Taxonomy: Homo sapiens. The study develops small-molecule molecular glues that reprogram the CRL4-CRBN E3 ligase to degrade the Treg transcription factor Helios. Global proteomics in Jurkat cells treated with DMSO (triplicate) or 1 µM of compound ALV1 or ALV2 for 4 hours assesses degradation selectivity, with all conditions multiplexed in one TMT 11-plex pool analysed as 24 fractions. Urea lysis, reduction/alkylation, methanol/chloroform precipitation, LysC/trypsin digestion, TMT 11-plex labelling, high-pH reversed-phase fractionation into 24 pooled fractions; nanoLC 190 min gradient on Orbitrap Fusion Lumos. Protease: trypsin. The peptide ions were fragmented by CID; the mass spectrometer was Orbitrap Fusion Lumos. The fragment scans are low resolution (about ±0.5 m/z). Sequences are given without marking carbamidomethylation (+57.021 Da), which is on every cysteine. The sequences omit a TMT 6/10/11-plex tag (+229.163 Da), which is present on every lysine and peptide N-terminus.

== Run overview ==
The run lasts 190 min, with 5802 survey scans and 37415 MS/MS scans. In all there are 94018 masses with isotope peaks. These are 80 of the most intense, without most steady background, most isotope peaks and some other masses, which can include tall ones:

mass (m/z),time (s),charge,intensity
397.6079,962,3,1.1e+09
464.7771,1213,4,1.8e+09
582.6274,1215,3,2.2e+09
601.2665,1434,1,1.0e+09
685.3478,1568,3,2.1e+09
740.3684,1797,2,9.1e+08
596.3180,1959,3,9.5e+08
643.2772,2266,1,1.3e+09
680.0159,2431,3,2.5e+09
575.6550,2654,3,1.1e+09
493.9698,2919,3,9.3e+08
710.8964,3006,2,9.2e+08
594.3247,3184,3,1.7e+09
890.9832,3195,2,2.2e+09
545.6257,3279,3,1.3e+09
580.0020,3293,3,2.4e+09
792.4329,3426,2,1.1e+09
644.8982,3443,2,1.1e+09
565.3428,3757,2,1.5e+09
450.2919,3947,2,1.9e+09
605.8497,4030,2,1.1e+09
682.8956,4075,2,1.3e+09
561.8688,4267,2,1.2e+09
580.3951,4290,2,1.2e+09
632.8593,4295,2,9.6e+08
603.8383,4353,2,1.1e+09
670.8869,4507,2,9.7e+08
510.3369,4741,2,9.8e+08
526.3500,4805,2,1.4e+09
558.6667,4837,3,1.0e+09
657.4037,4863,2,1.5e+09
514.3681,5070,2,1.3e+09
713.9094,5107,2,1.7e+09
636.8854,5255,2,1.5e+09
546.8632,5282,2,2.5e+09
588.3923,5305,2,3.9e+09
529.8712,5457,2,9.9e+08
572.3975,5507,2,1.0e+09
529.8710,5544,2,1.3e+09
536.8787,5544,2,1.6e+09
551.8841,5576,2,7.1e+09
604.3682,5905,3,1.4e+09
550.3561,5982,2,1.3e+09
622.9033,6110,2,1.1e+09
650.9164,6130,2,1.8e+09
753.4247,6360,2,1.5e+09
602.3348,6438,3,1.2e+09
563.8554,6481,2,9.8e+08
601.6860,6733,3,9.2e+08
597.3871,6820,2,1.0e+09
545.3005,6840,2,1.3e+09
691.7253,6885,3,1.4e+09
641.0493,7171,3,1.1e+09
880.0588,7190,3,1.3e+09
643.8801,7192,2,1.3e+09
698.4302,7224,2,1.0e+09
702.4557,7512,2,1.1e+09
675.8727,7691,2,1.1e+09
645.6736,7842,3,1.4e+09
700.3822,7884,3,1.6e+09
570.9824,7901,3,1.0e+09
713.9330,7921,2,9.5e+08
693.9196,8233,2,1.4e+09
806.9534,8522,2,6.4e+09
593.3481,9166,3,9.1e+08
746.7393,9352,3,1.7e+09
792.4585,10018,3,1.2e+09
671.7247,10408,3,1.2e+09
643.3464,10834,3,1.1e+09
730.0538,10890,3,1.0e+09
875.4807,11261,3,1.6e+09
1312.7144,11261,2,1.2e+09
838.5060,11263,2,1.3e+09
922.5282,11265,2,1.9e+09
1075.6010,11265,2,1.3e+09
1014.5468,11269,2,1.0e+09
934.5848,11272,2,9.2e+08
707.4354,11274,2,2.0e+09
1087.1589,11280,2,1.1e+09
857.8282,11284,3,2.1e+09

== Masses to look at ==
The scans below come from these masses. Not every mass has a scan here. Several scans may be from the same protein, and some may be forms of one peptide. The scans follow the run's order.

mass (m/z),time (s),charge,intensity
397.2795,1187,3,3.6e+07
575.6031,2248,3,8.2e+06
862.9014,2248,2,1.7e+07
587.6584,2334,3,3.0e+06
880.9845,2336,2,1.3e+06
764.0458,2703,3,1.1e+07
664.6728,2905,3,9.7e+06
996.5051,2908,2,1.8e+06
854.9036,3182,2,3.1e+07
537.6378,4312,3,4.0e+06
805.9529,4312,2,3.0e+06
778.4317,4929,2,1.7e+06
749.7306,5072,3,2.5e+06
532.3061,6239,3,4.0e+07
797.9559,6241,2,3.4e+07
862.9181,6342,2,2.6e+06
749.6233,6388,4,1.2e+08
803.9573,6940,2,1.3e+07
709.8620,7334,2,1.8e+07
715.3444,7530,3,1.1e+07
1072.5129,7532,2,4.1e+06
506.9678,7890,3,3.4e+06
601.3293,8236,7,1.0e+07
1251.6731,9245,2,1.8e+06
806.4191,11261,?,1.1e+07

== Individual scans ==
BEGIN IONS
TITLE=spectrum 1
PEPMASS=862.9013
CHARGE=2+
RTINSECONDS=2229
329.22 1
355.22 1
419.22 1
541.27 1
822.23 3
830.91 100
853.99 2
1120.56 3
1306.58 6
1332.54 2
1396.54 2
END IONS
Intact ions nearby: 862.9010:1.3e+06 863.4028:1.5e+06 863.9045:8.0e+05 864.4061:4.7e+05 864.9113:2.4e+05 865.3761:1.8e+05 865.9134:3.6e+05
Matched peaks: 419.22 = y3 +PM(ox)R, 1396.54 = y11, 329.22 = b1 +V, 1120.56 = b7, 1306.58 = b9 +GE
Call: VWCTTNEGEPM(ox)R, fairly confident, 90%

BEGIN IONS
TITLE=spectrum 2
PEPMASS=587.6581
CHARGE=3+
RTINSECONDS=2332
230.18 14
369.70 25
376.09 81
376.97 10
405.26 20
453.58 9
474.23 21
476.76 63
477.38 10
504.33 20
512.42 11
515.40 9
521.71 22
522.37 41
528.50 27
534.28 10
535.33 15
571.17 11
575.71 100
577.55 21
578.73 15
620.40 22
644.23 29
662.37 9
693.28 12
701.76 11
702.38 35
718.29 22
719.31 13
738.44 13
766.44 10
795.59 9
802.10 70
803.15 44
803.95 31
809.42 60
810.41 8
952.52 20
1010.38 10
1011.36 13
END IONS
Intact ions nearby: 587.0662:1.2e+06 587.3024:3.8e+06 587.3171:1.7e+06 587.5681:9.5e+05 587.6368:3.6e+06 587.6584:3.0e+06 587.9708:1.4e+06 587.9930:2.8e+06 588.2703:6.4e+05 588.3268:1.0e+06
Matched peaks: 376.09 = y1 +K, 504.33 = y2 +Q, 952.52 = y6, 476.76 = y6^2, 512.42 = y7^2 +A, 738.44 = b6, 369.70 = b6^2, 809.42 = b7 +A, 405.26 = b7^2, 535.33 = b9^2 +PY, 693.28 = b12^2 +STQ, 620.40 = b11-H2O^2, 376.97 = y1 iso1, 810.41 = b7 iso1
Call: GPDPAAAPYSTQK, fairly confident, 90%

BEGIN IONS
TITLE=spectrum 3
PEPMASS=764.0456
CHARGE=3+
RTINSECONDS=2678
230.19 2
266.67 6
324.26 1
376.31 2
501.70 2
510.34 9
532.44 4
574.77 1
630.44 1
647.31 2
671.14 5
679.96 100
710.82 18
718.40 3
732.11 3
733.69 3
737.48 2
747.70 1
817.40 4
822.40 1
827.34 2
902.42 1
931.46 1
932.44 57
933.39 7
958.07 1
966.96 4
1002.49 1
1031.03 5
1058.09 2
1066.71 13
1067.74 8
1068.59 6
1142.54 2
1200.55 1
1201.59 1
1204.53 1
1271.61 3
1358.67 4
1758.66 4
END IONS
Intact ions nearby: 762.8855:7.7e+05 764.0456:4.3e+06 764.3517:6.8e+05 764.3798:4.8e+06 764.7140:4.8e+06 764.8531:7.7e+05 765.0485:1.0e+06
Matched peaks: 376.31 = y1 +K, 532.44 = y2 +R, 266.67 = y2^2, 510.34 = y6^2, 1358.67 = y9 +PIE, 679.96 = y9^2, 647.31 = b3 +PCC, 718.40 = b4 +A, 817.40 = b5 +V, 932.44 = b6 +D, 1142.54 = b8 +PI, 1271.61 = b9 +E, 1758.66 = b13, 933.39 = b6 iso1
Call: PCCAVDPIENEEDRK, confident, 99%

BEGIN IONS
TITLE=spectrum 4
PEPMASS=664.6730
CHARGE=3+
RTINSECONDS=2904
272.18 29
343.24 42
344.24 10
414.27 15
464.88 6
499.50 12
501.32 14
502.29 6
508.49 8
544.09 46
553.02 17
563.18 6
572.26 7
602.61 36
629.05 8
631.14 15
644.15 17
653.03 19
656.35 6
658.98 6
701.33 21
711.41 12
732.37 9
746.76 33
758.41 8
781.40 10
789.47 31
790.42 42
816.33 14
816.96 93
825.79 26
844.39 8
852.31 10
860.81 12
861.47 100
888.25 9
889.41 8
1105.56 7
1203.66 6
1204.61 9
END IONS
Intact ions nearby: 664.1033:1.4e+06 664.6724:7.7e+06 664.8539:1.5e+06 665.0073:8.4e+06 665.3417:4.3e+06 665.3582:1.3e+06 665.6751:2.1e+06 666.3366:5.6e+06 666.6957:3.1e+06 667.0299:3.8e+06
Matched peaks: 272.18 = y2 +PR, 343.24 = y3 +A, 414.27 = y4 +A, 501.32 = y5 +S, 572.26 = y6 +A, 732.37 = y7 +C, 789.47 = y8 +G, 758.41 = b6, 553.02 = b10^2, 1203.66 = b11 +V, 602.61 = b11^2, 631.14 = b12^2 +G, 746.76 = b14^2 +CA, 825.79 = b16^2 +SA, 860.81 = b17^2 +A, 508.49 = b9-H2O^2, 544.09 = b10-H2O^2, 816.33 = b16-H2O^2, 658.98 = precursor-H2O^3, 502.29 = y5 iso1
Call: SVGDGLSTSAVGCASAAPR, confident, 99%

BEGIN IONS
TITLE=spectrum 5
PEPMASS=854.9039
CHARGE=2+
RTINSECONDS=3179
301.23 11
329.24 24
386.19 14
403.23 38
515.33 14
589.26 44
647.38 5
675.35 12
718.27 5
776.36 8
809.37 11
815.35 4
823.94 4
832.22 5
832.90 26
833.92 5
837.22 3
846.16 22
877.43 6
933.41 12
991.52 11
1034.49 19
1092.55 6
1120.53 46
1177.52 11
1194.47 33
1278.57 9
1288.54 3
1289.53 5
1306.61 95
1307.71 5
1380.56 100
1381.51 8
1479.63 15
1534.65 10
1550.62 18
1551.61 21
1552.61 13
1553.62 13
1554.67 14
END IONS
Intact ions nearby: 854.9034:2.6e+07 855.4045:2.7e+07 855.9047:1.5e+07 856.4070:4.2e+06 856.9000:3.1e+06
Compared with scan 1, the neutral mass is about 15.99 Da lighter. Shared peaks include that scan's b1, b7 and b9. Shifted by that mass: that scan's y3 to 403.23, y11 to 1380.56.
Matched peaks: 403.23 = y3 +PMR, 589.26 = y5 +GE, 718.27 = y6 +E, 832.22 = y7 +N, 933.41 = y8 +T, 1034.49 = y9 +T, 1194.47 = y10 +C, 1380.56 = y11 +W, 329.24 = b1 +V, 515.33 = b2 +W, 675.35 = b3 +C, 776.36 = b4 +T, 877.43 = b5 +T, 991.52 = b6 +N, 1120.53 = b7 +E, 1177.52 = b8 +G, 1306.61 = b9 +E, 1534.65 = b11 +PM, 386.19 = y3-NH3, 815.35 = y7-NH3, 1288.54 = b9-H2O, 1289.53 = b9-NH3, 301.23 = a1, 647.38 = a3, 1092.55 = a7, 1278.57 = a9, 846.16 = precursor-H2O^2, 1307.71 = b9 iso1, 1381.51 = y11 iso1
Call: VWCTTNEGEPMR, confident, 99%

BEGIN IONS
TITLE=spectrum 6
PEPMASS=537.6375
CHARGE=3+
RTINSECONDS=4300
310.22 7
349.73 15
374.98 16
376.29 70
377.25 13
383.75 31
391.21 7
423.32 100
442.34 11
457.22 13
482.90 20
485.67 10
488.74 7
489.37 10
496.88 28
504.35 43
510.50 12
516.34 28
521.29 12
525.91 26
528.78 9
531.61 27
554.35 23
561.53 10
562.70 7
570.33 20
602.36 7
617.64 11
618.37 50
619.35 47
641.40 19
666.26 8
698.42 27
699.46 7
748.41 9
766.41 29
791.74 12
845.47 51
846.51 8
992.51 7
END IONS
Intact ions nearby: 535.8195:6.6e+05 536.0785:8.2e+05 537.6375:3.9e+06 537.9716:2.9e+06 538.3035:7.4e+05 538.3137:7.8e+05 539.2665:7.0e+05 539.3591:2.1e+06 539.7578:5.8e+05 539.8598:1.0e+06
Matched peaks: 376.29 = y1 +K, 504.35 = y2 +Q, 619.35 = y3 +D, 310.22 = y3^2, 766.41 = y4 +F, 383.75 = y4^2, 457.22 = y5^2 +M(ox), 485.67 = y6^2 +G, 521.29 = y7^2 +A, 442.34 = b2 +VI, 570.33 = b3 +Q, 641.40 = b4 +A, 698.42 = b5 +G, 349.73 = b5^2, 845.47 = b6 +M(ox), 423.32 = b6^2, 992.51 = b7 +F, 496.88 = b7^2, 554.35 = b8^2 +D, 618.37 = b9^2 +Q, 602.36 = y3-NH3, 748.41 = y4-H2O, 531.61 = precursor-H2O^3, 377.25 = y1 iso1, 699.46 = b5 iso1, 846.51 = b6 iso1
Call: VIQAGM(ox)FDQK, confident, 99%

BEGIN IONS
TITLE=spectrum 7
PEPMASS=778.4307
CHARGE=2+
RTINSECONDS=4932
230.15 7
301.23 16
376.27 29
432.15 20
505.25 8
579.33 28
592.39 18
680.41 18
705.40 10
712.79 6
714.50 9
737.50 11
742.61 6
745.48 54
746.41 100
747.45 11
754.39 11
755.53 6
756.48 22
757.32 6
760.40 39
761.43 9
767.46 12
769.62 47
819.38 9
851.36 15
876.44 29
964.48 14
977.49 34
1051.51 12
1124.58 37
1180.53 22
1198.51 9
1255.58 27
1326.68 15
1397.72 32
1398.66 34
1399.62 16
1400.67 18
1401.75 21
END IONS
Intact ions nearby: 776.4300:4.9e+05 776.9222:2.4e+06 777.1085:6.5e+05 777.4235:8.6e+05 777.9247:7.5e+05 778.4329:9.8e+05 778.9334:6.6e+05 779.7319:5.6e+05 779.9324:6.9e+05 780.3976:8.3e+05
Matched peaks: 376.27 = y1 +K, 505.25 = y2 +E, 592.39 = y3 +S, 705.40 = y4 +L, 819.38 = y5 +N, 876.44 = y6 +G, 977.49 = y7 +T, 1124.58 = y8 +F, 1255.58 = y9 +M, 301.23 = b1 +A, 432.15 = b2 +M, 579.33 = b3 +F, 680.41 = b4 +T, 737.50 = b5 +G, 851.36 = b6 +N, 964.48 = b7 +L, 1051.51 = b8 +S, 1180.53 = b9 +E, 769.62 = precursor-H2O^2
Call: AMFTGNLSEK, confident, 99%

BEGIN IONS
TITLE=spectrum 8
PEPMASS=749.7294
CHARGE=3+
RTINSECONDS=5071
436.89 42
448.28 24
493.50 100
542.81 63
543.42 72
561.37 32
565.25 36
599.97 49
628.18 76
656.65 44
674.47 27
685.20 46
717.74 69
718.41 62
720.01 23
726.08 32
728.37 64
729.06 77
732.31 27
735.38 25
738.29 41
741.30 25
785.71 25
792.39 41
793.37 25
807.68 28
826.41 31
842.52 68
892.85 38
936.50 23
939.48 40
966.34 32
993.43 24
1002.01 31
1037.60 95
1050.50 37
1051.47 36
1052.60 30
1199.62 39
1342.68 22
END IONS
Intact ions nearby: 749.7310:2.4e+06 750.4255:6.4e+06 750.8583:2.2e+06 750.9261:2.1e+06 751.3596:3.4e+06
Matched peaks: 565.25 = y5, 735.38 = y7 +GI, 792.39 = y8 +G, 936.50 = y10 +GS, 993.43 = y11 +G, 1050.50 = y12 +G, 738.29 = y16^2, 436.89 = b5^2, 493.50 = b6^2 +L, 542.81 = b7^2 +V, 628.18 = b9^2 +LG, 656.65 = b10^2 +G, 685.20 = b11^2 +G, 728.37 = b12^2 +S, 785.71 = b14^2 +GG, 892.85 = b16^2 +IT, 966.34 = b17^2 +M(ox), 1002.01 = b18^2 +A, 793.37 = y8 iso1
Call: NHYEVLVLGGGSGGITM(ox)AAR, confident, 99%

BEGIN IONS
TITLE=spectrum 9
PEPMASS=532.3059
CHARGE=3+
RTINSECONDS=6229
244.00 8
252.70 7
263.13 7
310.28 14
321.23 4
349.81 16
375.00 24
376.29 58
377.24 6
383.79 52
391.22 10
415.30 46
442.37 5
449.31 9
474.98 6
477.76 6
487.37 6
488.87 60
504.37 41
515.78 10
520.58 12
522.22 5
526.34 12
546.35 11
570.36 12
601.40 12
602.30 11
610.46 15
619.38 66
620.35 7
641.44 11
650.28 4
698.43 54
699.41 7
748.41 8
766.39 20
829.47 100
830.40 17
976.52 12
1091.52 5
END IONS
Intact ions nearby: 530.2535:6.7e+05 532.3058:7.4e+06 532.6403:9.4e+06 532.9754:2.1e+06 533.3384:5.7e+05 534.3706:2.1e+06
Compared with scan 6, this peptide measures about 15.99 Da lighter. Shared peaks include scan 6's b5, b5^2, y1, y2, y3, y3^2, y4 and y4^2. Moved by the same mass, divided by the ion's charge: scan 6's b6 to 829.47, b6^2 to 415.30, b7 to 976.52, b7^2 to 488.87, b8^2 to 546.35.
Matched peaks: 376.29 = y1 +K, 504.37 = y2 +Q, 252.70 = y2^2, 619.38 = y3 +D, 310.28 = y3^2, 766.39 = y4 +F, 383.79 = y4^2, 449.31 = y5^2 +M, 477.76 = y6^2 +G, 442.37 = b2 +VI, 570.36 = b3 +Q, 641.44 = b4 +A, 321.23 = b4^2, 698.43 = b5 +G, 349.81 = b5^2, 829.47 = b6 +M, 415.30 = b6^2, 976.52 = b7 +F, 488.87 = b7^2, 1091.52 = b8 +D, 546.35 = b8^2, 610.46 = b9^2 +Q, 487.37 = y2-NH3, 748.41 = y4-H2O, 601.40 = b9-H2O^2 or y3-H2O, 526.34 = precursor-H2O^3, 377.24 = y1 iso1, 620.35 = y3 iso1, 699.41 = b5 iso1, 830.40 = b6 iso1
Call: VIQAGMFDQK, confident, 99%

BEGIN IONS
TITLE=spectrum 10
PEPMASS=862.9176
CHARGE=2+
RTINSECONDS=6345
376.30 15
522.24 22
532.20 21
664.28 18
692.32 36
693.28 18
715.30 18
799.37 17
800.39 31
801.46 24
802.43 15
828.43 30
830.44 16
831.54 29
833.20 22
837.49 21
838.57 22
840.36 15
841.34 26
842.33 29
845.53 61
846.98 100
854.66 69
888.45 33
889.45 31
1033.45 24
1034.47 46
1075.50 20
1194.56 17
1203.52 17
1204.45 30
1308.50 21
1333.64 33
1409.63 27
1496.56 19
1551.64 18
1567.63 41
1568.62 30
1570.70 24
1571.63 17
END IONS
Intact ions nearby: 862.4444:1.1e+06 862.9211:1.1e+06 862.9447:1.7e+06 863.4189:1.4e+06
Matched peaks: 522.24 = y4, 837.49 = y6 +WE, 1033.45 = y8 +PV, 532.20 = b3 +STN, 692.32 = b4 +C, 888.45 = b6 +PV, 1203.52 = b8 +WE, 664.28 = a4, 693.28 = b4 iso1
Call: STNCPVWEEAFR, leaning, 65%

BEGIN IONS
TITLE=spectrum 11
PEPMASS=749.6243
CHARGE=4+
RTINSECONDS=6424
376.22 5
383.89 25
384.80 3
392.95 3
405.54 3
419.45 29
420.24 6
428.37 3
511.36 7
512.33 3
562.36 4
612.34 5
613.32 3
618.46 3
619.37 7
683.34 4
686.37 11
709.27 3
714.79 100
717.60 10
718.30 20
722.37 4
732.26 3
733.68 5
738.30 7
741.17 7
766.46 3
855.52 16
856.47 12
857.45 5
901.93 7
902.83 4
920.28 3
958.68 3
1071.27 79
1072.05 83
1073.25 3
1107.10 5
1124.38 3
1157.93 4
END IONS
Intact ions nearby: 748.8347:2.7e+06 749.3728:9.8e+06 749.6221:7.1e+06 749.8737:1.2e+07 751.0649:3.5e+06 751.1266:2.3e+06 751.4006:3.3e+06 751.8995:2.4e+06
Matched peaks: -
Call: unknown

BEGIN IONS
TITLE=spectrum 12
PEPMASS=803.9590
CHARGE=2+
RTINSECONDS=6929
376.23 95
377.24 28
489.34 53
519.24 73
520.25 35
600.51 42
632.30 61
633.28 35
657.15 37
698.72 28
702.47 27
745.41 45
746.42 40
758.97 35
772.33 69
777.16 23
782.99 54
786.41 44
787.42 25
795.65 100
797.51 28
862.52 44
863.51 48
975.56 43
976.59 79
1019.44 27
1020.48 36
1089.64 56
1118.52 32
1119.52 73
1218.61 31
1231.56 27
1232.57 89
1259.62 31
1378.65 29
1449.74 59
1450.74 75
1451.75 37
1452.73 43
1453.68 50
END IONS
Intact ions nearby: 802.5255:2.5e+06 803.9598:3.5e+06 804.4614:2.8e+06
Matched peaks: 376.23 = y1 +K, 489.34 = y2 +I, 702.47 = y4 +NV, 862.52 = y5 +C, 975.56 = y6 +L, 519.24 = b2 +CE, 632.30 = b3 +I, 745.41 = b4 +L, 1019.44 = b6 +CN, 1118.52 = b7 +V, 1231.56 = b8 +I, 377.24 = y1 iso1
Call: CEILCNVIK, confident, 99%

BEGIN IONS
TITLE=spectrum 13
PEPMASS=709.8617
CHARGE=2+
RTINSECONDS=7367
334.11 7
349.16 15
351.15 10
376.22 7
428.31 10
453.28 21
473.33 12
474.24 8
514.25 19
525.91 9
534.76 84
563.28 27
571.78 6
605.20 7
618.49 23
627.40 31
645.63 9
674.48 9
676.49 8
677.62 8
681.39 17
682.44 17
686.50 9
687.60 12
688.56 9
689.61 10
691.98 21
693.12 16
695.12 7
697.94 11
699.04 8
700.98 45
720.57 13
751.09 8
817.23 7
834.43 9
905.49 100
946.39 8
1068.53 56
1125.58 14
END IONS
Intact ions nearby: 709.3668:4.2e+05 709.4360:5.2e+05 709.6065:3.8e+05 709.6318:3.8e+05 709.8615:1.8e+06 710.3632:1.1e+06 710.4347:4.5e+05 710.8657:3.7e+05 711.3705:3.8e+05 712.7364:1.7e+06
Matched peaks: 351.15 = y3 +GQF, 514.25 = y4 +Y, 428.31 = b2 +VV, 834.43 = b5 +YEN, 905.49 = b6 +A, 1068.53 = b7 +Y, 1125.58 = b8 +G, 334.11 = y3-NH3, 563.28 = a3, 700.98 = precursor-H2O^2
Call: VVYENAYGQF, confident, 99%

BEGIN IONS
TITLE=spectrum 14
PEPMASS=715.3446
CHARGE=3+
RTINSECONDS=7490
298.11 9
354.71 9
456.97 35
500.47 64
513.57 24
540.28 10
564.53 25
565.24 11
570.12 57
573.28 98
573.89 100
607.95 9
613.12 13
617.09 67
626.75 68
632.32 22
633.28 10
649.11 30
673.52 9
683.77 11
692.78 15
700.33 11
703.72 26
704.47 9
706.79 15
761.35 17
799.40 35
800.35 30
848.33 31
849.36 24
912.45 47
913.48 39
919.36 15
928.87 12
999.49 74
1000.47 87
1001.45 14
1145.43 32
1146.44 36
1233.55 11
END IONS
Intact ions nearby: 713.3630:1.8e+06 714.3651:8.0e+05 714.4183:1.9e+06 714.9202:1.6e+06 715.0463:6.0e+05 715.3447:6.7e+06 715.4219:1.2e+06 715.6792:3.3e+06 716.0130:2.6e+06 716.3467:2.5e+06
Matched peaks: 632.32 = y5, 761.35 = y6 +E, 848.33 = y7 +S, 919.36 = y8 +A, 1145.43 = y10 +PE, 573.28 = y10^2, 617.09 = y11^2 +S, 673.52 = y12^2 +L, 540.28 = b2 +FY, 700.33 = b3 +C, 799.40 = b4 +V, 912.45 = b5 +L, 999.49 = b6 +S, 613.12 = b8^2 +PE, 649.11 = b9^2 +A, 692.78 = b10^2 +S, 928.87 = b14^2, 607.95 = y11-H2O^2, 683.77 = b10-H2O^2 or b10-NH3^2, 633.28 = y5 iso1
Call: FYCVLSPEASEDDLNR, confident, 99%

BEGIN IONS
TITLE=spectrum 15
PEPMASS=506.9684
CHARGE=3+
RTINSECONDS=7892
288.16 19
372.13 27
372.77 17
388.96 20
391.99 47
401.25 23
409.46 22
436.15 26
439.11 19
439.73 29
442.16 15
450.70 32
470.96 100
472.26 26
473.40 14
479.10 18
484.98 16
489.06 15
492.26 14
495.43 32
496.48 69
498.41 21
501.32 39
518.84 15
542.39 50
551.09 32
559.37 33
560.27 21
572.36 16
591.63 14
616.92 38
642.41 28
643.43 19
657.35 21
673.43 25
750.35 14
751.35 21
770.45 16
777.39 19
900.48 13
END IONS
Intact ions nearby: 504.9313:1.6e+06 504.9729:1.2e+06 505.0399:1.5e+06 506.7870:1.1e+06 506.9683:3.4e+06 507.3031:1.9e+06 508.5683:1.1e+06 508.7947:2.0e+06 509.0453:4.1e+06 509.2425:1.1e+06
Matched peaks: 288.16 = y2 +LR, 401.25 = y3 +I, 472.26 = y4 +A, 559.37 = y5 +S, 388.96 = y7^2 +GC, 439.73 = y8^2 +T, 442.16 = b2 +VL, 642.41 = b4 +SI, 391.99 = b6-H2O^2, 551.09 = b9-H2O^2
Call: VLSITGCSAILR, confident, 99%

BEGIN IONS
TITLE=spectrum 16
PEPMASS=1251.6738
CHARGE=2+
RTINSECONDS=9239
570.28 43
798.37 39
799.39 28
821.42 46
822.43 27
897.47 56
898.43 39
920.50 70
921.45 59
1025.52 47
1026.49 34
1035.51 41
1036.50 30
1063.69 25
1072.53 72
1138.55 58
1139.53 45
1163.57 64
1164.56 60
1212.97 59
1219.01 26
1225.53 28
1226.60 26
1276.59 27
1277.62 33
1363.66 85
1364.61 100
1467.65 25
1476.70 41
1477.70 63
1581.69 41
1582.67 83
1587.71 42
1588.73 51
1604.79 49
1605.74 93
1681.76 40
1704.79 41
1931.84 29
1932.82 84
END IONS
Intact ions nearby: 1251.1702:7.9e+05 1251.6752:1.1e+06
Matched peaks: 821.42 = y5, 920.50 = y6 +V, 1035.51 = y7 +D, 1163.57 = y8 +Q, 1276.59 = y9 +I, 1363.66 = y10 +S, 1476.70 = y11 +L, 1604.79 = y12 +Q, 1931.84 = y15 +PMV, 1072.53 = y17^2 +PN, 570.28 = b3 +EPN, 798.37 = b5 +PM, 897.47 = b6 +V, 1025.52 = b7 +Q, 1138.55 = b8 +L, 1225.53 = b9 +S, 1581.69 = b12 +IQD, 822.43 = y5 iso1, 898.43 = b6 iso1, 1026.49 = b7 iso1, 1036.50 = y7 iso1, 1139.53 = b8 iso1, 1164.56 = y8 iso1, 1226.60 = b9 iso1
Call: EPNPMVQLSIQDVTQESK via the M+1 peak, fairly confident, 90%

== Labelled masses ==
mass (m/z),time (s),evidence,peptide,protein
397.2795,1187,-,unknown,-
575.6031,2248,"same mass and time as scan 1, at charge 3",VWCTTNEGEPM(ox)R,UBR4
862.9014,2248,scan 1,VWCTTNEGEPM(ox)R,UBR4
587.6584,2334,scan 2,GPDPAAAPYSTQK,ITPRID2
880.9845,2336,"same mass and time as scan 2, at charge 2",GPDPAAAPYSTQK,ITPRID2
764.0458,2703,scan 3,PCCAVDPIENEEDRK,UBR4
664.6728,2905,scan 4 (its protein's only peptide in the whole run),SVGDGLSTSAVGCASAAPR,ERCC6 (rests on one peptide)
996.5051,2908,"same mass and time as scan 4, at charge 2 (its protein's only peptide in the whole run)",SVGDGLSTSAVGCASAAPR,ERCC6 (rests on one peptide)
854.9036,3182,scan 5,VWCTTNEGEPMR,UBR4
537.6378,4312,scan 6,VIQAGM(ox)FDQK,SMARCA4 (or a close relative)
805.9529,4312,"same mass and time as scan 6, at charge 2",VIQAGM(ox)FDQK,SMARCA4 (or a close relative)
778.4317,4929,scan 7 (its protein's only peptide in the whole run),AMFTGNLSEK,KLHL28 (rests on one peptide)
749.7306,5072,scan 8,NHYEVLVLGGGSGGITM(ox)AAR,SQOR
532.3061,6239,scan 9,VIQAGMFDQK,SMARCA4 (or a close relative)
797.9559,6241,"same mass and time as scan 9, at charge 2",VIQAGMFDQK,SMARCA4 (or a close relative)
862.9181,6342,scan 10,STNCPVWEEAFR (uncertain),"ESYT1, if the peptide is right"
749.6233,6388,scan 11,unknown,-
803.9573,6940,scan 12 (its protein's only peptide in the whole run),CEILCNVIK,PEX1 (rests on one peptide)
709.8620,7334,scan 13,VVYENAYGQF,TXNRD1
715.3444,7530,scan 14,FYCVLSPEASEDDLNR,UBR4
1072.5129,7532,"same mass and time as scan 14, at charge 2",FYCVLSPEASEDDLNR,UBR4
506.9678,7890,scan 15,VLSITGCSAILR,MARF1
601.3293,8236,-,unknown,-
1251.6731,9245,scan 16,EPNPMVQLSIQDVTQESK via the M+1 peak,ESYT1
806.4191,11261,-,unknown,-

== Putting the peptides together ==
- Scans 1, 3, 5 and 14: 3 peptides of E3 ubiquitin-protein ligase UBR4 (UBR4, Q5T4S7). These scans cover residues 932-947, 3719-3733 and 4428-4439 of its 5183 residues.